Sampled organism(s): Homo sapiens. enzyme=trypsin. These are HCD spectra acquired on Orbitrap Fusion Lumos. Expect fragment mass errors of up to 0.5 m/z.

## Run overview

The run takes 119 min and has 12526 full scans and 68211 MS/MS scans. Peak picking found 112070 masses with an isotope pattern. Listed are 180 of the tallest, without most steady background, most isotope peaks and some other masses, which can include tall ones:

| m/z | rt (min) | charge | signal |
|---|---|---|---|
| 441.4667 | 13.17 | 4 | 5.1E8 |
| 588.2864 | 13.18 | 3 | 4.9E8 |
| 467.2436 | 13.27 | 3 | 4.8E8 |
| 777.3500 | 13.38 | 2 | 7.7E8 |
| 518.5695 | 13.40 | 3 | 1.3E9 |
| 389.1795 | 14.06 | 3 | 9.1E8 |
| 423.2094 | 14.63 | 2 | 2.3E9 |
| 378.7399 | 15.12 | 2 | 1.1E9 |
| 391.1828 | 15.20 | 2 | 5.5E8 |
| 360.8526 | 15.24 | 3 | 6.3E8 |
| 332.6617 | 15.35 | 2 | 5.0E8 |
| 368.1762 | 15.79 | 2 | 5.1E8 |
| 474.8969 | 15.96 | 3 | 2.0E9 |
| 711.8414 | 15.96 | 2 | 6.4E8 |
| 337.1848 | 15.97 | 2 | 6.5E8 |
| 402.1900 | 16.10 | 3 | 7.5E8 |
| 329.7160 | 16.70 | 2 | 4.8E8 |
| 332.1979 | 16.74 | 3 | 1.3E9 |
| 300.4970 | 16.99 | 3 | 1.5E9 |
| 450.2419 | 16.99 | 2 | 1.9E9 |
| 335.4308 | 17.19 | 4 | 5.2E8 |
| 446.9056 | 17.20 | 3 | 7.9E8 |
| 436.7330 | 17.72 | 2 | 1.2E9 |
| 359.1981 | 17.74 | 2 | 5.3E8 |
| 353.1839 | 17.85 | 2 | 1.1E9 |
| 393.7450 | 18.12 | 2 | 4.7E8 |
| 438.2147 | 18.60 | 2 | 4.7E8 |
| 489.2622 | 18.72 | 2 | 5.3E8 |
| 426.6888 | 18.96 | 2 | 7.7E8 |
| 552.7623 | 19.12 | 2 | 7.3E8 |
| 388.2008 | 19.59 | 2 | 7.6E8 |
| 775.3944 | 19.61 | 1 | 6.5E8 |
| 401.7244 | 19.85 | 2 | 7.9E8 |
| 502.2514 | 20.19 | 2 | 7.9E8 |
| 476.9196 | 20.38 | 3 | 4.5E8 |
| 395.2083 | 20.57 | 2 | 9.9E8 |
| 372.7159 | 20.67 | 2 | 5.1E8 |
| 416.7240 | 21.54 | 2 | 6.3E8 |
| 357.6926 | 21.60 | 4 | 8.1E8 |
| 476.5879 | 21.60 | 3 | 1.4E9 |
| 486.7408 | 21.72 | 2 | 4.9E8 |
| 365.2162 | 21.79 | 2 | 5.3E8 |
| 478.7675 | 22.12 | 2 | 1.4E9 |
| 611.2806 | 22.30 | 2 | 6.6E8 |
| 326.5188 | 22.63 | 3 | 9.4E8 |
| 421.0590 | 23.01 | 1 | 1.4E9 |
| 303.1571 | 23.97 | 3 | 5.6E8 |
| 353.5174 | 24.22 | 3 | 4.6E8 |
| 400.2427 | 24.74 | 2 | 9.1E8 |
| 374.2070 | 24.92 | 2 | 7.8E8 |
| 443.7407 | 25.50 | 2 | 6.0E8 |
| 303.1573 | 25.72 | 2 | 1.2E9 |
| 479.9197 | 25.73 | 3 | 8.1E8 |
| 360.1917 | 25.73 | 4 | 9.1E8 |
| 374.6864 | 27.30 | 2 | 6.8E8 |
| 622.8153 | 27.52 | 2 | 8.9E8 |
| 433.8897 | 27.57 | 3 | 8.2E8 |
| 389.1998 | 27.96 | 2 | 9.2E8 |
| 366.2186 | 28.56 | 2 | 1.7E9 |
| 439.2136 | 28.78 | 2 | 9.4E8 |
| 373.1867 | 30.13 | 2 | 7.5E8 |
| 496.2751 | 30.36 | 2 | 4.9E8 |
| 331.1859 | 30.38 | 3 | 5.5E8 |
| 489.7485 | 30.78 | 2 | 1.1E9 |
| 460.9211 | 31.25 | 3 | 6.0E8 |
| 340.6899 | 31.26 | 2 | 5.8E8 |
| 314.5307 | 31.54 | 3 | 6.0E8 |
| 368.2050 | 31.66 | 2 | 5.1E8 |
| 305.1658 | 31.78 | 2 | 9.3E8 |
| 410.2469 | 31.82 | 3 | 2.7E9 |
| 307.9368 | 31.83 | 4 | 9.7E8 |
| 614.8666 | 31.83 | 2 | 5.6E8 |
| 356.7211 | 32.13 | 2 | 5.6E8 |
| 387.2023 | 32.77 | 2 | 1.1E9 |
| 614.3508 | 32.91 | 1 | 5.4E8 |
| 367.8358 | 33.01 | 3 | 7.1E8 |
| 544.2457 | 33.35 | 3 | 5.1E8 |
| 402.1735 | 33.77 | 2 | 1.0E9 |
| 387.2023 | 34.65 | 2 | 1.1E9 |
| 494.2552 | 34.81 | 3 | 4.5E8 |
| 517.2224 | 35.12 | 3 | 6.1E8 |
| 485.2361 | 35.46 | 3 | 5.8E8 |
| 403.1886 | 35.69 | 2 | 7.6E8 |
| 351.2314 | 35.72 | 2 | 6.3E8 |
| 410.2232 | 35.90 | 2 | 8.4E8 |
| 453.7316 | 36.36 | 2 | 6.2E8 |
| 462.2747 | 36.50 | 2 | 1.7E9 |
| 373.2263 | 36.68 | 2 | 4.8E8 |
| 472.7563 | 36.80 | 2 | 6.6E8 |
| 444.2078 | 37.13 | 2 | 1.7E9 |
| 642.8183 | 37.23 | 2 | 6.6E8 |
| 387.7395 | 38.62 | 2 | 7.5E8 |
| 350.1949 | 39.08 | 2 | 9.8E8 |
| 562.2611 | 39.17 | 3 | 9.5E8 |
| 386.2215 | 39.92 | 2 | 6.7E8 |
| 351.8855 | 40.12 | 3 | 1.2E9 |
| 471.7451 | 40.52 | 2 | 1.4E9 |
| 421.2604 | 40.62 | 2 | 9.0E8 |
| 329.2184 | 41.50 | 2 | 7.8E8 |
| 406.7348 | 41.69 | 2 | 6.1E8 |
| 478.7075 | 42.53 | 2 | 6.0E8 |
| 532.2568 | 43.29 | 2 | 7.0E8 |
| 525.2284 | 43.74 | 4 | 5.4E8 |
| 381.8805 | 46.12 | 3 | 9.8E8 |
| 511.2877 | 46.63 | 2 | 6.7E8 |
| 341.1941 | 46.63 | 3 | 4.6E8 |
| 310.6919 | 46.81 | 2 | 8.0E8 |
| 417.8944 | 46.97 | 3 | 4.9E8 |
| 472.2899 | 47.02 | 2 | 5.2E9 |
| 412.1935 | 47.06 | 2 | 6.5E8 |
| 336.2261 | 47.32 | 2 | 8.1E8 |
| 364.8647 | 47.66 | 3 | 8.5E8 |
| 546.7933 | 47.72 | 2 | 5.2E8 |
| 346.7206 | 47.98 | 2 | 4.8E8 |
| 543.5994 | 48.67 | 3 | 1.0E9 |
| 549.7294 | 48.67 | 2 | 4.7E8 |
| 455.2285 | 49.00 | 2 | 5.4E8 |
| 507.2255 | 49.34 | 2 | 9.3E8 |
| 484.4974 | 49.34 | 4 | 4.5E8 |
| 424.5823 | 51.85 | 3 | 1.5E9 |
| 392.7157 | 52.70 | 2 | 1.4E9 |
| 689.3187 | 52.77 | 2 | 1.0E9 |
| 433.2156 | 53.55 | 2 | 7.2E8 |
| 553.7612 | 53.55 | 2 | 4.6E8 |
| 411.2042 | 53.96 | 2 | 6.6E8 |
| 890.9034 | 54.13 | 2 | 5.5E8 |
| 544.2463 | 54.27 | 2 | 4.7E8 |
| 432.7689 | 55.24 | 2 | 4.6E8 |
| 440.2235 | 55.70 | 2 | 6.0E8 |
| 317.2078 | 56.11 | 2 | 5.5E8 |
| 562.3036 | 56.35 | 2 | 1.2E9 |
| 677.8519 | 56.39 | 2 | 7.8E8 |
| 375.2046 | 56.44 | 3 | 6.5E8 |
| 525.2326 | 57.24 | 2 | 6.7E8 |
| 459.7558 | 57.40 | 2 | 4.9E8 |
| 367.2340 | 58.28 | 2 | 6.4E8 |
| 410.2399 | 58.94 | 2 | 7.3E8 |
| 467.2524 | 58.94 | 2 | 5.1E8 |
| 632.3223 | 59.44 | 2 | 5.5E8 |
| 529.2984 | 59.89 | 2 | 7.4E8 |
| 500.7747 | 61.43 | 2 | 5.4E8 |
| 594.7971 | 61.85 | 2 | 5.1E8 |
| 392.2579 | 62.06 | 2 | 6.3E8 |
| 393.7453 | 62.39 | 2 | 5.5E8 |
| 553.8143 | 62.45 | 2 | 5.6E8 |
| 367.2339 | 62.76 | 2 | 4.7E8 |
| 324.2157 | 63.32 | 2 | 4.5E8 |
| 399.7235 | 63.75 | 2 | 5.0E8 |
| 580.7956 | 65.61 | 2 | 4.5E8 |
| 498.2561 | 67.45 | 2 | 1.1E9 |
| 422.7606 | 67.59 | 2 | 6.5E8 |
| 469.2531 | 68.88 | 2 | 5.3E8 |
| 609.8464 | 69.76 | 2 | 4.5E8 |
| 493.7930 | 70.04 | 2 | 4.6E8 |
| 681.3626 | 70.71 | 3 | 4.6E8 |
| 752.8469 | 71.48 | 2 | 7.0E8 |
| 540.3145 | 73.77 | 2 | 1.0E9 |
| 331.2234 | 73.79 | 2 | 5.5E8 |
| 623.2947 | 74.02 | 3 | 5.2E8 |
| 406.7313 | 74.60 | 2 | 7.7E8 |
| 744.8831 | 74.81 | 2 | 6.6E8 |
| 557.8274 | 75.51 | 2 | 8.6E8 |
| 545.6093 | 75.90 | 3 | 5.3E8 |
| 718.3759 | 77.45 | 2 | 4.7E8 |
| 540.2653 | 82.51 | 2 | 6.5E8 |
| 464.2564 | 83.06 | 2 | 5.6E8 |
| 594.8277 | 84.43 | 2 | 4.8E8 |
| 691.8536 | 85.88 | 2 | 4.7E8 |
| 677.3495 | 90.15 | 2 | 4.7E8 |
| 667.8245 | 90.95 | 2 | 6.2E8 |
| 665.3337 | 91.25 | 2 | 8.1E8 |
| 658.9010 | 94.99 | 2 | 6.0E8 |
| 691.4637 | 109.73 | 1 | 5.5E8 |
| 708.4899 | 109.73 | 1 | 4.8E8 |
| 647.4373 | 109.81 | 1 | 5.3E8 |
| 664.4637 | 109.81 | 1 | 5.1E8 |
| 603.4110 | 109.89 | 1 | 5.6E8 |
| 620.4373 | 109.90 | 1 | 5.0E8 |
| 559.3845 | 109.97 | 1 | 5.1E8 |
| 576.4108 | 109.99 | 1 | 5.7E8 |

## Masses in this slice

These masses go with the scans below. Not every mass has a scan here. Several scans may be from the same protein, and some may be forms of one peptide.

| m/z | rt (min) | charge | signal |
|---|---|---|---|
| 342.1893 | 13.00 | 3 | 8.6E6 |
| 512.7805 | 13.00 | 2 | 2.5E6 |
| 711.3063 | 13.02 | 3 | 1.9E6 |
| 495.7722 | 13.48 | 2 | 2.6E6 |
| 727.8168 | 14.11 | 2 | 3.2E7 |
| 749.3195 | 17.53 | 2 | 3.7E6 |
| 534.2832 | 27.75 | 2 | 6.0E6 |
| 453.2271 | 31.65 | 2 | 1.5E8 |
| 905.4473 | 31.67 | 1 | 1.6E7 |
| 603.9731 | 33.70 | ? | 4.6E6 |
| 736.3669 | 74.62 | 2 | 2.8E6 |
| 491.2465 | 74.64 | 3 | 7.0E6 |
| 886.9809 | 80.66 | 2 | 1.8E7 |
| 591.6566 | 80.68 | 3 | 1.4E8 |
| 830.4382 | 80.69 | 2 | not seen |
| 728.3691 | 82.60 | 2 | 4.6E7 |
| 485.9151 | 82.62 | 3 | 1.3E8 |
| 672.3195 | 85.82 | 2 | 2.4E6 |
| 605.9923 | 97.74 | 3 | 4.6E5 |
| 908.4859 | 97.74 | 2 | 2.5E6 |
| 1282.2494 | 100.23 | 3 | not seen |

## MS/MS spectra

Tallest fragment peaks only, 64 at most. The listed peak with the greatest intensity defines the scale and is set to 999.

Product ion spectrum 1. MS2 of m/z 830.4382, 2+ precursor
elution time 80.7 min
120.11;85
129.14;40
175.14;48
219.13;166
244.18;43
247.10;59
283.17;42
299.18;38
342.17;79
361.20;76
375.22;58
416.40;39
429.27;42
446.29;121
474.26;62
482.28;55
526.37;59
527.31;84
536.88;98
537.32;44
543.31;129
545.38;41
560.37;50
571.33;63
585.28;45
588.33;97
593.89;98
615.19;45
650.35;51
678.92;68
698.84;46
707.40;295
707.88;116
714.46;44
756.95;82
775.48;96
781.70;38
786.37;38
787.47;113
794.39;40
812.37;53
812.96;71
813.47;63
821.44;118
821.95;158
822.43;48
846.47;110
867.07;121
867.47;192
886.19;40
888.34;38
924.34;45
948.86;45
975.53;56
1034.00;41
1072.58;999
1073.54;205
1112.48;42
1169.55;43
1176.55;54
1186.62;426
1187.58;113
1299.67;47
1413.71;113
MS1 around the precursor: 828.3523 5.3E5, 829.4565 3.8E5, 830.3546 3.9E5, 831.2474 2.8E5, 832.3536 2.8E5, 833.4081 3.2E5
Marked peaks:
| m/z | ion |
|---|---|
| 175.14 | y1 |
| 219.13 | a2 |
| 247.10 | b2 |
| 361.20 | b4 |
| 416.40 | y3 |
| 446.29 | a5 |
| 474.26 | b5 |
| 527.31 | y4-H2O |
| 536.88 | y9^2 |
| 545.38 | y4 |
| 560.37 | a6 |
| 571.33 | b6-NH3 |
| 588.33 | b6 |
| 593.89 | y10^2 |
| 650.35 | y11^2 |
| 678.92 | y12^2 |
| 707.40 | y13^2 |
| 756.95 | y14^2 |
| 775.48 | y6 |
| 821.44 | precursor-H2O^2 |
| 846.47 | y7 |
| 867.47 | b9-H2O |
| 975.53 | y8 |
| 1072.58 | y9 |
| 1073.54 | y9 M+1 |
| 1169.55 | y10-NH3 |
| 1186.62 | y10 |
| 1187.58 | y10 M+1 |
| 1299.67 | y11 |
| 1413.71 | y13 |
Possible identities:
- FVGGLNPEATEEKIR - 99%
Protein: a variant or close relative of Heterogeneous nuclear ribonucleoprotein A/B (HNRNPAB, Q99729)

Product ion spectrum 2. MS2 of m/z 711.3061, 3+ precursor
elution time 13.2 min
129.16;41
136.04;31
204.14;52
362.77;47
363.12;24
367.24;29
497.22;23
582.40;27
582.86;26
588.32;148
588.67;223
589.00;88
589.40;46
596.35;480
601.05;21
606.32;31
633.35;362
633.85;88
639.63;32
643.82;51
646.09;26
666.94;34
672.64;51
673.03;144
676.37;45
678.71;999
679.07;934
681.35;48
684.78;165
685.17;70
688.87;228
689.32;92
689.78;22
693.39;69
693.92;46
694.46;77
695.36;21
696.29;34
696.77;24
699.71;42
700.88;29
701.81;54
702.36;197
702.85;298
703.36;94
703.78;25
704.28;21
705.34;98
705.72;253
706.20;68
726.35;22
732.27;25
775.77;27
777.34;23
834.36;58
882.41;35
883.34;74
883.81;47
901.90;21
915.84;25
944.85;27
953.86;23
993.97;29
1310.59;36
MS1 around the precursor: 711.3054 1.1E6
Marked peaks:
| m/z | ion |
|---|---|
| 129.16 | y1-H2O |
| 204.14 | y2 |
| 362.77 | b7-H3PO4^2 |
| 367.24 | y3 |
| 497.22 | b10^2 |
| 582.40 | y5 |
| 582.86 | b13^2 |
| 588.67 | y21-H3PO4^3 |
| 596.35 | y20-H2O^3 |
| 678.71 | precursor-H3PO4^3 |
| 705.72 | precursor-H2O^3 |
| 726.35 | y7 |
| 732.27 | b17^2 |
| 775.77 | b18^2 |
| 777.34 | b19-H3PO4^2 |
| 834.36 | b20-H3PO4^2 |
| 882.41 | y21-H3PO4^2 |
| 883.34 | b20^2 |
| 915.84 | b21-H3PO4^2 |
| 1310.59 | y16 |
Possible identities:
- NRGNRGS(+79.97)GGGGGGGGQGSTNYGK - 90%
Protein: a variant or close relative of Heterogeneous nuclear ribonucleoprotein A/B (HNRNPAB, Q99729)

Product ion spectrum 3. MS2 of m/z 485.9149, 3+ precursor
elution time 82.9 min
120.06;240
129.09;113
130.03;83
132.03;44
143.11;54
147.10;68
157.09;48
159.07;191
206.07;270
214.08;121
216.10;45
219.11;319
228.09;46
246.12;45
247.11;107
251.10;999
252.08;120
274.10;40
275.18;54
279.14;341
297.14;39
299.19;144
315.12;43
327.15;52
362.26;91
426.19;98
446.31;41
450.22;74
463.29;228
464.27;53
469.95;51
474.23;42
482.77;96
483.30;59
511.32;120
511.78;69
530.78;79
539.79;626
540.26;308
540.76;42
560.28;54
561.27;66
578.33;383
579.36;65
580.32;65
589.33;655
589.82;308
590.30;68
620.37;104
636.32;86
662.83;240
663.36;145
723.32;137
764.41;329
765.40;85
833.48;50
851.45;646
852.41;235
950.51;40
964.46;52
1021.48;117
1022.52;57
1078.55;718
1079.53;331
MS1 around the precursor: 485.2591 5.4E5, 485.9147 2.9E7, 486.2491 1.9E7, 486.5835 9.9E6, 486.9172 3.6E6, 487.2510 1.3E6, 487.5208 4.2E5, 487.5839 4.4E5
Marked peaks:
| m/z | ion |
|---|---|
| 120.06 | immonium F |
| 129.09 | y1-H2O |
| 147.10 | y1 |
| 159.07 | immonium W |
| 251.10 | a2 |
| 275.18 | y2 |
| 279.14 | b2 |
| 362.26 | y3 |
| 426.19 | y7^2 |
| 446.31 | y4-NH3 |
| 463.29 | y4 |
| 482.77 | y8^2 |
| 511.32 | y9^2 |
| 530.78 | y10-H2O^2 |
| 539.79 | y10^2 |
| 560.28 | y5-H2O |
| 561.27 | y5-NH3 |
| 578.33 | y5 |
| 579.36 | y5 M+1 |
| 580.32 | y11-H2O^2 |
| 589.33 | y11^2 |
| 662.83 | y12^2 |
| 764.41 | y6 |
| 765.40 | y6 M+1 |
| 833.48 | y7-H2O |
| 851.45 | y7 |
| 852.41 | y7 M+1 |
| 964.46 | y8 |
| 1021.48 | y9 |
| 1022.52 | y9 M+1 |
| 1078.55 | y10 |
| 1079.53 | y10 M+1 |
Possible identities:
- MFVGGLSWDTSKK - 99%
Protein: Heterogeneous nuclear ribonucleoprotein A/B (HNRNPAB, Q99729)

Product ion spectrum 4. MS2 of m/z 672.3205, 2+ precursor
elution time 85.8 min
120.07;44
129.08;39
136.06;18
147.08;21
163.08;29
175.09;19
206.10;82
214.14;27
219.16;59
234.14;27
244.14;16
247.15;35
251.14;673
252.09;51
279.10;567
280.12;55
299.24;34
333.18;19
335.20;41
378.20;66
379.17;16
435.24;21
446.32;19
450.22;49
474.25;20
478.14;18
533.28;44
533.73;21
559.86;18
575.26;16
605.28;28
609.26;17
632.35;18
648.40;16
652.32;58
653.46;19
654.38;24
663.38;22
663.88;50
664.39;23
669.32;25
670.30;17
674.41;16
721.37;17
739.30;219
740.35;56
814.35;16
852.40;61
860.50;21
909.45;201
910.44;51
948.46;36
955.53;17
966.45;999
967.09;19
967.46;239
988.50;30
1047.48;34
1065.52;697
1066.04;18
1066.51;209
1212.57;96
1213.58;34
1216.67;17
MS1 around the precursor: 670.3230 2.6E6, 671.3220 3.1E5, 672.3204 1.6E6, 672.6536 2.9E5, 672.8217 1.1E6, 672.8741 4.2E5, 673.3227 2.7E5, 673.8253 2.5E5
Compared with scan 3, this peptide measures about 112.10 Da lighter. Recurring here: that scan's b2 and y1. Moved by the same mass: that scan's y6 to 652.32 (y5 here), y7 to 739.30 (y6 here), y8 to 852.40 (y7 here), y9 to 909.45 (y8 here), y10 to 966.45 (y9 here).
Marked peaks:
| m/z | ion |
|---|---|
| 120.07 | immonium F |
| 129.08 | y1-H2O |
| 147.08 | y1 |
| 234.14 | y2 |
| 251.14 | a2 |
| 279.10 | b2 |
| 335.20 | y3 |
| 378.20 | b3 |
| 379.17 | b3 M+1 |
| 435.24 | b4 |
| 450.22 | y4 |
| 474.25 | b5-H2O |
| 533.28 | y10^2 |
| 605.28 | b6 |
| 652.32 | y5 |
| 653.46 | y5 M+1 |
| 663.38 | precursor-H2O^2 |
| 664.39 | a7 |
| 721.37 | y6-H2O |
| 739.30 | y6 |
| 740.35 | y6 M+1 |
| 852.40 | y7 |
| 909.45 | y8 |
| 910.44 | y8 M+1 |
| 948.46 | y9-H2O |
| 966.45 | y9 |
| 1047.48 | y10-H2O |
| 1065.52 | y10 |
| 1212.57 | y11 |
| 1213.58 | y11 M+1 |
Possible identities:
- MFVGGLSW(+15.99)DTSK - 90%
Protein: Heterogeneous nuclear ribonucleoprotein A/B (HNRNPAB, Q99729)

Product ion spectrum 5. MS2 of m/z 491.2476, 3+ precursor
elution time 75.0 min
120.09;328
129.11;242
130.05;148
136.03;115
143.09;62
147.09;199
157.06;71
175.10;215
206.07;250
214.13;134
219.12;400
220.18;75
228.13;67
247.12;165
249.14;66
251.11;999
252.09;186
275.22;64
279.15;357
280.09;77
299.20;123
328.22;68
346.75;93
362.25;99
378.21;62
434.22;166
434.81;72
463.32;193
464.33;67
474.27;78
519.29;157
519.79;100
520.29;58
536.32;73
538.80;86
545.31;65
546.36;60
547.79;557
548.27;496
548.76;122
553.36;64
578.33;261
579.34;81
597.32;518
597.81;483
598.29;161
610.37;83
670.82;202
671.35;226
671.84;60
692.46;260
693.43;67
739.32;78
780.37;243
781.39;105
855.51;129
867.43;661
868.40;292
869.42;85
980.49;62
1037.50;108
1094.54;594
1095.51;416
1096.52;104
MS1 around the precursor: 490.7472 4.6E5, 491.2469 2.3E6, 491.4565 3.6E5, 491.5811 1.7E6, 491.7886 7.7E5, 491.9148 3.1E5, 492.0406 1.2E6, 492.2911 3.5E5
Compared with scan 3, this peptide measures about 16.00 Da heavier. Shared peaks include scan 3's b2, y1, y2, y3, y4 and y5. Shifted by that mass, divided by the ion's charge: scan 3's y6 to 780.37, y7 to 867.43, y7^2 to 434.22, y8 to 980.49, y9 to 1037.50.
Marked peaks:
| m/z | ion |
|---|---|
| 120.09 | immonium F |
| 129.11 | y1-H2O |
| 147.09 | y1 |
| 251.11 | a2 |
| 275.22 | y2 |
| 279.15 | b2 |
| 346.75 | b7^2 or y9^3 |
| 362.25 | y3 |
| 378.21 | b3 |
| 434.22 | y7^2 |
| 463.32 | y4 |
| 464.33 | y4 M+1 |
| 474.27 | b5-H2O |
| 519.29 | y9^2 |
| 538.80 | y10-H2O^2 |
| 547.79 | y10^2 |
| 578.33 | y5 |
| 579.34 | y5 M+1 |
| 597.32 | y11^2 |
| 670.82 | y12^2 |
| 692.46 | b7 |
| 693.43 | b7 M+1 |
| 780.37 | y6 |
| 781.39 | y6 M+1 |
| 867.43 | y7 |
| 868.40 | y7 M+1 |
| 980.49 | y8 |
| 1037.50 | y9 |
| 1094.54 | y10 |
| 1095.51 | y10 M+1 |
Possible identities:
- MFVGGLSW(+15.99)DTSKK - 90%
Protein: Heterogeneous nuclear ribonucleoprotein A/B (HNRNPAB, Q99729)

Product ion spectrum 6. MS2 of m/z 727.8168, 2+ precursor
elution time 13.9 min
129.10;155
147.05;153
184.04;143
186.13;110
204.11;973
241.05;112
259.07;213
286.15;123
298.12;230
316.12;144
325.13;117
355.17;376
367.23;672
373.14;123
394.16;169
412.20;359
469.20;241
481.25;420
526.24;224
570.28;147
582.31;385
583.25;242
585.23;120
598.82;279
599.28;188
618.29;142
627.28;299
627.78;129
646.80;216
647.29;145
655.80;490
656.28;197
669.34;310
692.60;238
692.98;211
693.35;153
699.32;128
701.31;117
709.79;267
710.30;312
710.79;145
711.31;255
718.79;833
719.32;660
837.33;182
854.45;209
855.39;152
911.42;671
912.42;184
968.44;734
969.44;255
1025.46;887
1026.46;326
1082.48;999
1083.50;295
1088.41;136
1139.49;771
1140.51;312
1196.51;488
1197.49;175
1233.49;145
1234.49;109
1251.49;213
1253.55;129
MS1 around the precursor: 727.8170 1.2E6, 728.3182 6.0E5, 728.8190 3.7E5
Relative to scan 2, this peptide measures about 677.28 Da lighter. The peaks in common include that scan's y2, y3 and y5.
Marked peaks:
| m/z | ion |
|---|---|
| 129.10 | y1-H2O |
| 147.05 | y1 |
| 184.04 | b3-H2O |
| 186.13 | y2-H2O |
| 204.11 | y2 |
| 241.05 | b4-H2O |
| 259.07 | b4 |
| 298.12 | b5-H2O |
| 316.12 | b5 |
| 355.17 | b6-H2O |
| 367.23 | y3 |
| 373.14 | b6 |
| 412.20 | b7-H2O |
| 469.20 | b8-H2O |
| 481.25 | y4 |
| 526.24 | b9-H2O |
| 570.28 | y13^2 |
| 582.31 | y5 |
| 598.82 | y14^2 |
| 627.28 | y15^2 |
| 655.80 | y16^2 |
| 669.34 | y6 |
| 699.32 | y17^2 |
| 701.31 | a11 |
| 718.79 | precursor-H2O^2 |
| 837.33 | y8-NH3 |
| 854.45 | y8 |
| 911.42 | y9 |
| 912.42 | y9 M+1 |
| 968.44 | y10 |
| 969.44 | y10 M+1 |
| 1025.46 | y11 |
| 1026.46 | y11 M+1 |
| 1082.48 | y12 |
| 1083.50 | y12 M+1 |
| 1088.41 | b15 |
| 1139.49 | y13 |
| 1140.51 | y13 M+1 |
| 1196.51 | y14 |
| 1197.49 | y14 M+1 |
| 1233.49 | b16-H2O |
| 1251.49 | b16 |
| 1253.55 | y15 |
Possible identities:
- GSGGGGGGGGQGSTNYGK - 99%
Protein: a variant or close relative of Heterogeneous nuclear ribonucleoprotein A/B (HNRNPAB, Q99729)

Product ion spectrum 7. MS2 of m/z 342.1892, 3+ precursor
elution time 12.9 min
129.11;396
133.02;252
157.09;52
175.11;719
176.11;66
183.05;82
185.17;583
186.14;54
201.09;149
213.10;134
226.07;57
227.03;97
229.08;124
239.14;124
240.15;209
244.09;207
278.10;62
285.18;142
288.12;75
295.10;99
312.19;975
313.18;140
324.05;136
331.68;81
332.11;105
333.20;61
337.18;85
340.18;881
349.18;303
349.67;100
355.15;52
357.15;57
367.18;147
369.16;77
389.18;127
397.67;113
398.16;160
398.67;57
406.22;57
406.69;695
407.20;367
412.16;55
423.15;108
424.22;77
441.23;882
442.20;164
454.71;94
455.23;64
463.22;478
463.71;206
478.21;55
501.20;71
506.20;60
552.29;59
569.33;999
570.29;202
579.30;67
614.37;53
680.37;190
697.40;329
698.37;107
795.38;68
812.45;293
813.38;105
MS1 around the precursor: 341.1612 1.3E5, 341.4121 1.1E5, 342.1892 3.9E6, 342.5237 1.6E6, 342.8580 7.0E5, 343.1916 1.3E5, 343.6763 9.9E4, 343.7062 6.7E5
Marked peaks:
| m/z | ion |
|---|---|
| 175.11 | y1 |
| 185.17 | a2 |
| 213.10 | b2 |
| 285.18 | y4^2 |
| 312.19 | y2 |
| 349.18 | y5^2 |
| 357.15 | b6^2 |
| 397.67 | y6-H2O^2 |
| 406.69 | y6^2 |
| 441.23 | y3 |
| 442.20 | y3 M+1 |
| 463.22 | y7^2 |
| 552.29 | y4-NH3 |
| 569.33 | y4 |
| 570.29 | y4 M+1 |
| 680.37 | y5-NH3 |
| 697.40 | y5 |
| 698.37 | y5 M+1 |
| 795.38 | y6-NH3 |
| 812.45 | y6 |
| 813.38 | y6 M+1 |
Possible identities:
- VLDQKEHR - 99%
Protein: Heterogeneous nuclear ribonucleoprotein A/B (HNRNPAB, Q99729)

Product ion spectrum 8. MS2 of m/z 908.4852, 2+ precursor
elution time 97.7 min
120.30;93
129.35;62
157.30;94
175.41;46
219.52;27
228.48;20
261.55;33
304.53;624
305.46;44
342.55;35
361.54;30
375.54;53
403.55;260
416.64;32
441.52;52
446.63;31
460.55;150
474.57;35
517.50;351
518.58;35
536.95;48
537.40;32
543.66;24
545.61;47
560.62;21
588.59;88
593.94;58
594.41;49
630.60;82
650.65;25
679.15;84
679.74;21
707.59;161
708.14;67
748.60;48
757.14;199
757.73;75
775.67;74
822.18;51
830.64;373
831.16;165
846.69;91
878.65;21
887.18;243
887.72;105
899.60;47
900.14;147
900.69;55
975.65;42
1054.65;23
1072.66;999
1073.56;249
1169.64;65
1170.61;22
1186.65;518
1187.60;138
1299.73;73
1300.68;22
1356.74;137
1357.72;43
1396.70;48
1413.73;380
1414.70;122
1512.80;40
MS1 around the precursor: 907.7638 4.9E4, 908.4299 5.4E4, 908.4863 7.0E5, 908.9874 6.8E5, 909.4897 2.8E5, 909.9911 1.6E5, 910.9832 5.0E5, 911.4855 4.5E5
Compared with scan 1, the neutral mass is about 156.09 Da heavier. The peaks in common include that scan's y10, y10^2, y11, y11^2, y12^2, y13, y13^2 and y14^2. Shifted by that mass: scan 1's b2 to 403.55 (b3 here), b4 to 517.50 (b5 here), b5 to 630.60 (b6 here).
Marked peaks:
| m/z | ion |
|---|---|
| 120.30 | immonium F |
| 129.35 | a1 |
| 157.30 | b1 |
| 175.41 | y1 |
| 304.53 | b2 |
| 375.54 | a3 |
| 403.55 | b3 |
| 416.64 | y3 |
| 460.55 | b4 |
| 517.50 | b5 |
| 518.58 | b5 M+1 |
| 536.95 | y9^2 |
| 545.61 | y4 |
| 593.94 | y10^2 |
| 630.60 | b6 |
| 650.65 | y11^2 |
| 679.15 | y12^2 |
| 707.59 | y13^2 |
| 757.14 | y14^2 |
| 775.67 | y6 |
| 830.64 | y15^2 |
| 846.69 | y7 |
| 899.60 | precursor-H2O^2 |
| 975.65 | y8 |
| 1054.65 | y9-H2O |
| 1072.66 | y9 |
| 1073.56 | y9 M+1 |
| 1169.64 | y10-NH3 |
| 1170.61 | y10-NH3 M+1 |
| 1186.65 | y10 |
| 1187.60 | y10 M+1 |
| 1299.73 | y11 |
| 1300.68 | y11 M+1 |
| 1356.74 | y12 |
| 1357.72 | y12 M+1 |
| 1413.73 | y13 |
| 1414.70 | y13 M+1 |
Possible identities:
- (+43.01)-IFVGGLNPEATEEKIR - 90%
Protein: a variant or close relative of Heterogeneous nuclear ribonucleoprotein A/B (HNRNPAB, Q99729)

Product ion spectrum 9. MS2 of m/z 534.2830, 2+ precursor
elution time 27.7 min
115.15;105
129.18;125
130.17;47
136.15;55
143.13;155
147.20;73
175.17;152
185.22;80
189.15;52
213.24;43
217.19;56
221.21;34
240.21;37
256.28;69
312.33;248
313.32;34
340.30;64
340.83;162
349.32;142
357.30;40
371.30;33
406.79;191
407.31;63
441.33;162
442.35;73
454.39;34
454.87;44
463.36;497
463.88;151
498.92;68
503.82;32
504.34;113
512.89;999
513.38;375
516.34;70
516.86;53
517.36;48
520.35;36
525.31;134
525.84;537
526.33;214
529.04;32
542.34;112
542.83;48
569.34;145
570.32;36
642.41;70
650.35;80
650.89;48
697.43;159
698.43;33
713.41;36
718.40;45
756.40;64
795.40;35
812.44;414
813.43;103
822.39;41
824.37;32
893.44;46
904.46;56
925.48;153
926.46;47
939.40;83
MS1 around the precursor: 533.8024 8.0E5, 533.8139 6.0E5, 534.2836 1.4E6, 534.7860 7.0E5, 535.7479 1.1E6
Compared with scan 7, this peptide measures about 43.01 Da heavier. Shared peaks include that scan's y2, y3, y4, y5, y5^2, y6, y6^2 and y7^2. Moved by the same mass: scan 7's b2 to 256.28.
Marked peaks:
| m/z | ion |
|---|---|
| 115.15 | a1 |
| 143.13 | b1 |
| 175.17 | y1 |
| 256.28 | b2 |
| 312.33 | y2 |
| 349.32 | y5^2 |
| 371.30 | b3 |
| 406.79 | y6^2 |
| 441.33 | y3 |
| 463.36 | y7^2 |
| 525.31 | precursor-H2O^2 |
| 569.34 | y4 |
| 570.32 | y4 M+1 |
| 697.43 | y5 |
| 698.43 | y5 M+1 |
| 756.40 | b6 |
| 795.40 | y6-NH3 |
| 812.44 | y6 |
| 813.43 | y6 M+1 |
| 893.44 | b7 |
| 925.48 | y7 |
| 926.46 | y7 M+1 |
Possible identities:
- (+43.01)-VLDQKEHR - 80%
- something else - 20%
Protein: Heterogeneous nuclear ribonucleoprotein A/B (HNRNPAB, Q99729), if the peptide is right

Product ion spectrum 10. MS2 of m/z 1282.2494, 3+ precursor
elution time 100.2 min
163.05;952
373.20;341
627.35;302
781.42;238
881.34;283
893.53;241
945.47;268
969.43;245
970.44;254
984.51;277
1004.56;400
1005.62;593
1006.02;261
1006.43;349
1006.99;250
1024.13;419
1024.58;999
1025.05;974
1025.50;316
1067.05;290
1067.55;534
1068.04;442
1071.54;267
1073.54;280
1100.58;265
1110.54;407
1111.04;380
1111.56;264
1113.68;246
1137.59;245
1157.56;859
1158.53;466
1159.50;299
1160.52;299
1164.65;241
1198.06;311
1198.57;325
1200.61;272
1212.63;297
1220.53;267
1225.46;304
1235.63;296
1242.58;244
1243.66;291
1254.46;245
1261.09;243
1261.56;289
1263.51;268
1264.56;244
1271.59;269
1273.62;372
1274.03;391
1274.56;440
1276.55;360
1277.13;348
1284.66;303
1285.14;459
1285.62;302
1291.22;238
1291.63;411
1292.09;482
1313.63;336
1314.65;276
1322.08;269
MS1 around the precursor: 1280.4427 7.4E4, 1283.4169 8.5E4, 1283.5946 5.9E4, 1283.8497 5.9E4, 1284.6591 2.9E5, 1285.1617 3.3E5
Marked peaks: -
Possible identities: unassigned

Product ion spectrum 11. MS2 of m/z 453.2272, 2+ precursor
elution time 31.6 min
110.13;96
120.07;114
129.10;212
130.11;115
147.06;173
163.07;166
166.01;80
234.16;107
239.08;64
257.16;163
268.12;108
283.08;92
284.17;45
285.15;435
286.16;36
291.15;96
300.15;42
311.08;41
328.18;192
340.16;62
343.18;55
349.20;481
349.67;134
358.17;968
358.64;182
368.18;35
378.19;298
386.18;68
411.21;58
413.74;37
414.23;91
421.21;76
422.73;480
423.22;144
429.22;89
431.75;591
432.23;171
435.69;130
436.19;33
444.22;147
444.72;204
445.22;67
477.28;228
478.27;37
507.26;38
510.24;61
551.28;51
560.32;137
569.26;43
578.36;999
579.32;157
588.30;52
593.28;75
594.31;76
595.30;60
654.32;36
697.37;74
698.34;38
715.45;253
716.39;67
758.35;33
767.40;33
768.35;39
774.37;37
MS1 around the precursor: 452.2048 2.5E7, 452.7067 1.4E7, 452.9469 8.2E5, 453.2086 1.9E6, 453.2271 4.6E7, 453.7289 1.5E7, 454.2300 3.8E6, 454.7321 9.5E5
Marked peaks:
| m/z | ion |
|---|---|
| 110.13 | immonium H |
| 120.07 | immonium F |
| 129.10 | y1-H2O |
| 147.06 | y1 |
| 163.07 | a1 |
| 234.16 | y2 |
| 291.15 | y3 |
| 300.15 | a2 |
| 328.18 | b2 |
| 349.20 | y7-H2O^2 |
| 358.17 | y7^2 |
| 378.19 | y4 |
| 411.21 | b3-H2O |
| 429.22 | b3 |
| 444.22 | precursor-H2O^2 |
| 477.28 | y5 |
| 478.27 | y5 M+1 |
| 510.24 | b4-H2O |
| 560.32 | y6-H2O |
| 578.36 | y6 |
| 579.32 | y6 M+1 |
| 654.32 | b6-H2O |
| 697.37 | y7-H2O |
| 715.45 | y7 |
| 716.39 | y7 M+1 |
Possible identities:
- (+43.01)-FHTVSGSK - 85%
- something else - 15%
Protein: Heterogeneous nuclear ribonucleoprotein A/B (HNRNPAB, Q99729)

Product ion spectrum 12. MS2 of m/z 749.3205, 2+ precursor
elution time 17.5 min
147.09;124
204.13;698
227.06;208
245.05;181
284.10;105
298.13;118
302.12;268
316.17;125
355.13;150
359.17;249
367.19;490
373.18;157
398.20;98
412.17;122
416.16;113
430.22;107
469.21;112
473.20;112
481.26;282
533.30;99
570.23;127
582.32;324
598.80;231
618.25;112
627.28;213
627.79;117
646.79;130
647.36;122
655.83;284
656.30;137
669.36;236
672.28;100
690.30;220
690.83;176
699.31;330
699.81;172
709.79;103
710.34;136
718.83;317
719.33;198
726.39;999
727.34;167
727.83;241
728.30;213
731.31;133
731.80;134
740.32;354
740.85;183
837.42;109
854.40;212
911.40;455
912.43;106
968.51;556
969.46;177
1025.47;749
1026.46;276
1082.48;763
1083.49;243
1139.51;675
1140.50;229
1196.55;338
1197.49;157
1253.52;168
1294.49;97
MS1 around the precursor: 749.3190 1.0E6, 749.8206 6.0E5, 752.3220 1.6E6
Compared with scan 6, the neutral mass is about 43.01 Da heavier. Shared peaks include that scan's y12, y13, y14, y14^2, y15, y15^2, y16^2 and y17^2. Moved by the same mass: that scan's b4 to 302.12, b5 to 359.17, b6 to 416.16, b16 to 1294.49.
Marked peaks:
| m/z | ion |
|---|---|
| 147.09 | y1 |
| 204.13 | y2 |
| 227.06 | b3-H2O |
| 245.05 | b3 |
| 284.10 | b4-H2O |
| 302.12 | b4 |
| 359.17 | b5 |
| 367.19 | y3 |
| 398.20 | b6-H2O |
| 416.16 | b6 |
| 473.20 | b7 |
| 481.26 | y4 |
| 570.23 | y13^2 or b9-NH3 |
| 582.32 | y5 |
| 598.80 | y14^2 |
| 627.28 | y15^2 |
| 655.83 | y16^2 |
| 669.36 | y6 |
| 699.31 | y17^2 |
| 726.39 | y7 |
| 727.34 | y7 M+1 |
| 740.32 | precursor-H2O^2 |
| 837.42 | y8-NH3 |
| 854.40 | y8 |
| 911.40 | y9 |
| 912.43 | y9 M+1 |
| 968.51 | y10 |
| 969.46 | y10 M+1 |
| 1025.47 | y11 |
| 1026.46 | y11 M+1 |
| 1082.48 | y12 |
| 1083.49 | y12 M+1 |
| 1139.51 | y13 |
| 1140.50 | y13 M+1 |
| 1196.55 | y14 |
| 1197.49 | y14 M+1 |
| 1253.52 | y15 |
| 1294.49 | b16 |
Possible identities:
- (+43.01)-GSGGGGGGGGQGSTNYGK - 60%
- something else - 40%
Protein: a variant or close relative of Heterogeneous nuclear ribonucleoprotein A/B (HNRNPAB, Q99729), if the peptide is right

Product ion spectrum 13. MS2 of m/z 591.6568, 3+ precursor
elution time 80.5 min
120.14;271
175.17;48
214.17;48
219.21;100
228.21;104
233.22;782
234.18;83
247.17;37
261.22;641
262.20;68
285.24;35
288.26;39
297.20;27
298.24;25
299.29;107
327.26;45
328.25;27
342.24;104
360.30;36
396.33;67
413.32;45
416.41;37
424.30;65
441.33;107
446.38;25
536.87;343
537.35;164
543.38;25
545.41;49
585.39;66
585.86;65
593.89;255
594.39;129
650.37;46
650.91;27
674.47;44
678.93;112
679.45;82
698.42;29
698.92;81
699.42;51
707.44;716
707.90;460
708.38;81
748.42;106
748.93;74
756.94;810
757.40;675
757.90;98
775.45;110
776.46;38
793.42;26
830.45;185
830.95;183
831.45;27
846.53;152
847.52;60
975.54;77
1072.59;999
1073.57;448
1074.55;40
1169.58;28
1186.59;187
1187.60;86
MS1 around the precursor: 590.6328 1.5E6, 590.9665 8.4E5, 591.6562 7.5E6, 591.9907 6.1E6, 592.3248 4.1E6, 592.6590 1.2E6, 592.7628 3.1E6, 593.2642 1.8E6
Relative to scan 8, the neutral mass is about 43.01 Da lighter. Shared peaks include that scan's y9^2, y10, y10^2, y11^2, y12^2, y13^2, y14^2 and y15^2. Moved by the same mass: scan 8's b2 to 261.22, b3 to 360.30.
Marked peaks:
| m/z | ion |
|---|---|
| 120.14 | immonium F |
| 175.17 | y1 |
| 233.22 | a2 |
| 261.22 | b2 |
| 288.26 | y2 |
| 342.24 | b3-H2O |
| 360.30 | b3 |
| 416.41 | y3 |
| 536.87 | y9^2 |
| 545.41 | y4 |
| 593.89 | y10^2 |
| 650.37 | y11^2 |
| 674.47 | y5 |
| 678.93 | y12^2 |
| 698.42 | y13-H2O^2 |
| 707.44 | y13^2 |
| 756.94 | y14^2 |
| 775.45 | y6 |
| 776.46 | y6 M+1 |
| 830.45 | y15^2 |
| 846.53 | y7 |
| 847.52 | y7 M+1 |
| 975.54 | y8 |
| 1072.59 | y9 |
| 1073.57 | y9 M+1 |
| 1169.58 | y10-NH3 |
| 1186.59 | y10 |
| 1187.60 | y10 M+1 |
Possible identities:
- IFVGGLNPEATEEKIR - 99%
Protein: a variant or close relative of Heterogeneous nuclear ribonucleoprotein A/B (HNRNPAB, Q99729)

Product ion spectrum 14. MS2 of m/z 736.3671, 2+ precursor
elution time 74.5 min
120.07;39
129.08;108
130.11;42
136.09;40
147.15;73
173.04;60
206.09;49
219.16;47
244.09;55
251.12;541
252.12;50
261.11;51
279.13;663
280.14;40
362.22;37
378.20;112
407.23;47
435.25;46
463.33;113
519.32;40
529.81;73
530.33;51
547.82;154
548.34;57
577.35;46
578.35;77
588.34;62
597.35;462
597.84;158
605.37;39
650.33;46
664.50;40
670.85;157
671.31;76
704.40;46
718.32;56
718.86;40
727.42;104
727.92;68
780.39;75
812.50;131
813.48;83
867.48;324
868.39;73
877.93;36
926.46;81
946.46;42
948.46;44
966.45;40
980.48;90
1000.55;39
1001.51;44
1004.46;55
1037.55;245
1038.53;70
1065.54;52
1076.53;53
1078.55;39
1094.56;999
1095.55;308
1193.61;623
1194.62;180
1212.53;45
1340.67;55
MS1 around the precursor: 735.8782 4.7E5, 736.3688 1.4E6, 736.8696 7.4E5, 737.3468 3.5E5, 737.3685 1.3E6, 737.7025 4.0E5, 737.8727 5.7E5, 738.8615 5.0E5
The same neutral mass as scan 5, at another charge and at about the same time. Recurring here: that scan's y7, y8, y9, y9^2, y10, y10^2, y11^2 and y12^2.
Marked peaks:
| m/z | ion |
|---|---|
| 120.07 | immonium F |
| 129.08 | y1-H2O |
| 147.15 | y1 |
| 251.12 | a2 |
| 261.11 | b2-H2O |
| 279.13 | b2 |
| 362.22 | y3 |
| 378.20 | b3 |
| 407.23 | a4 |
| 435.25 | b4 |
| 463.33 | y4 |
| 519.32 | y9^2 |
| 547.82 | y10^2 |
| 577.35 | a6 |
| 578.35 | y5 |
| 597.35 | y11^2 |
| 605.37 | b6 |
| 670.85 | y12^2 |
| 727.42 | precursor-H2O^2 |
| 780.39 | y6 |
| 867.48 | y7 |
| 868.39 | y7 M+1 |
| 980.48 | y8 |
| 1037.55 | y9 |
| 1038.53 | y9 M+1 |
| 1076.53 | y10-H2O |
| 1094.56 | y10 |
| 1095.55 | y10 M+1 |
| 1193.61 | y11 |
| 1194.62 | y11 M+1 |
| 1340.67 | y12 |
Possible identities:
- MFVGGLSW(+15.99)DTSKK - 75%
- something else - 25%
Protein: Heterogeneous nuclear ribonucleoprotein A/B (HNRNPAB, Q99729), if the peptide is right

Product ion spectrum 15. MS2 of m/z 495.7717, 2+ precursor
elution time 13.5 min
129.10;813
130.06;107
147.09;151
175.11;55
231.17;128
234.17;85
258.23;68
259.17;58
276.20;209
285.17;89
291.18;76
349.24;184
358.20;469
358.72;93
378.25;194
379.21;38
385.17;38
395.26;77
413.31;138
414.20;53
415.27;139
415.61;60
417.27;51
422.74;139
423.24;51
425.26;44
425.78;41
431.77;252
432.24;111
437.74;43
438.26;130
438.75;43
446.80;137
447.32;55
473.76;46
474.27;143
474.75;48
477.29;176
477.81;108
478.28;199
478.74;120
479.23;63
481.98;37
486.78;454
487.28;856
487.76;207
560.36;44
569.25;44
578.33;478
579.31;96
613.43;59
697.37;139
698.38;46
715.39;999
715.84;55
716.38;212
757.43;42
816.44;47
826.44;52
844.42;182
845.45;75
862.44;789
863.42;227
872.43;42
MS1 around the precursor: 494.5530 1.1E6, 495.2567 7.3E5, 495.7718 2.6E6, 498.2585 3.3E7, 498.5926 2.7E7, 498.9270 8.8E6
Against scan 11, the neutral mass is about 85.09 Da heavier. The peaks in common include scan 11's y1, y2, y3, y4, y5, y6, y7 and y7^2. Shifted by that mass: scan 11's b2 to 413.31 (b3 here).
Marked peaks:
| m/z | ion |
|---|---|
| 129.10 | y1-H2O |
| 147.09 | y1 |
| 234.17 | y2 |
| 258.23 | b2-H2O |
| 276.20 | b2 |
| 291.18 | y3 |
| 358.20 | y7^2 |
| 378.25 | y4 |
| 379.21 | y4 M+1 |
| 385.17 | a3 |
| 395.26 | b3-H2O |
| 413.31 | b3 |
| 414.20 | b3 M+1 |
| 422.74 | b8^2 or y8-H2O^2 |
| 431.77 | y8^2 |
| 477.29 | y5 |
| 486.78 | precursor-H2O^2 |
| 560.36 | y6-H2O |
| 578.33 | y6 |
| 579.31 | y6 M+1 |
| 613.43 | b5 |
| 697.37 | y7-H2O |
| 715.39 | y7 |
| 757.43 | b7 |
| 816.44 | a8 |
| 826.44 | b8-H2O |
| 844.42 | b8 |
| 862.44 | y8 |
| 863.42 | y8 M+1 |
Possible identities:
- KFHTVSGSK - 99%
Protein: Heterogeneous nuclear ribonucleoprotein A/B (HNRNPAB, Q99729)

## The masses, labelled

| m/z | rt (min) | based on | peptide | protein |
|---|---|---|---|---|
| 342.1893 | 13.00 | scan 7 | VLDQKEHR | HNRNPAB |
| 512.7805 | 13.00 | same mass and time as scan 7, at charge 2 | VLDQKEHR | HNRNPAB |
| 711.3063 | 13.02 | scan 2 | NRGNRGS(+79.97)GGGGGGGGQGSTNYGK | a variant or close relative of HNRNPAB |
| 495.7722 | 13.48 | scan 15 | KFHTVSGSK | HNRNPAB |
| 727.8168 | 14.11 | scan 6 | GSGGGGGGGGQGSTNYGK | a variant or close relative of HNRNPAB |
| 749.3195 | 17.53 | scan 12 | (+43.01)-GSGGGGGGGGQGSTNYGK (uncertain) | a variant or close relative of HNRNPAB, if the peptide is right |
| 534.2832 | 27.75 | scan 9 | (+43.01)-VLDQKEHR (uncertain) | HNRNPAB, if the peptide is right |
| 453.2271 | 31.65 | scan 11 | (+43.01)-FHTVSGSK | HNRNPAB |
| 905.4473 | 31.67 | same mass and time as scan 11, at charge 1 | (+43.01)-FHTVSGSK | HNRNPAB |
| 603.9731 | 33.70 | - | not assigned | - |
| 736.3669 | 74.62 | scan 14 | MFVGGLSW(+15.99)DTSKK (uncertain) | HNRNPAB, if the peptide is right |
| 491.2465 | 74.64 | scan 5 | MFVGGLSW(+15.99)DTSKK | HNRNPAB |
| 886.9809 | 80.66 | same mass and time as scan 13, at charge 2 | IFVGGLNPEATEEKIR | a variant or close relative of HNRNPAB |
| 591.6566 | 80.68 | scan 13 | IFVGGLNPEATEEKIR | a variant or close relative of HNRNPAB |
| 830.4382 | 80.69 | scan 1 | FVGGLNPEATEEKIR | a variant or close relative of HNRNPAB |
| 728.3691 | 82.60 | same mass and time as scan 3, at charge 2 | MFVGGLSWDTSKK | HNRNPAB |
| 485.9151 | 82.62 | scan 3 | MFVGGLSWDTSKK | HNRNPAB |
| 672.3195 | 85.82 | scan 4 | MFVGGLSW(+15.99)DTSK | HNRNPAB |
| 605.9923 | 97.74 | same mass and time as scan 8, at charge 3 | (+43.01)-IFVGGLNPEATEEKIR | a variant or close relative of HNRNPAB |
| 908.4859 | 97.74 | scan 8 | (+43.01)-IFVGGLNPEATEEKIR | a variant or close relative of HNRNPAB |
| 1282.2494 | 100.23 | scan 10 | not assigned | - |

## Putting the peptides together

- Scans 1, 2, 3, 4, 5, 6, 7, 8, 11, 13 and 15: 9 peptides of Heterogeneous nuclear ribonucleoprotein A/B (HNRNPAB, Q99729) or of its close relatives. Scans 9, 12 and 14 may belong here too.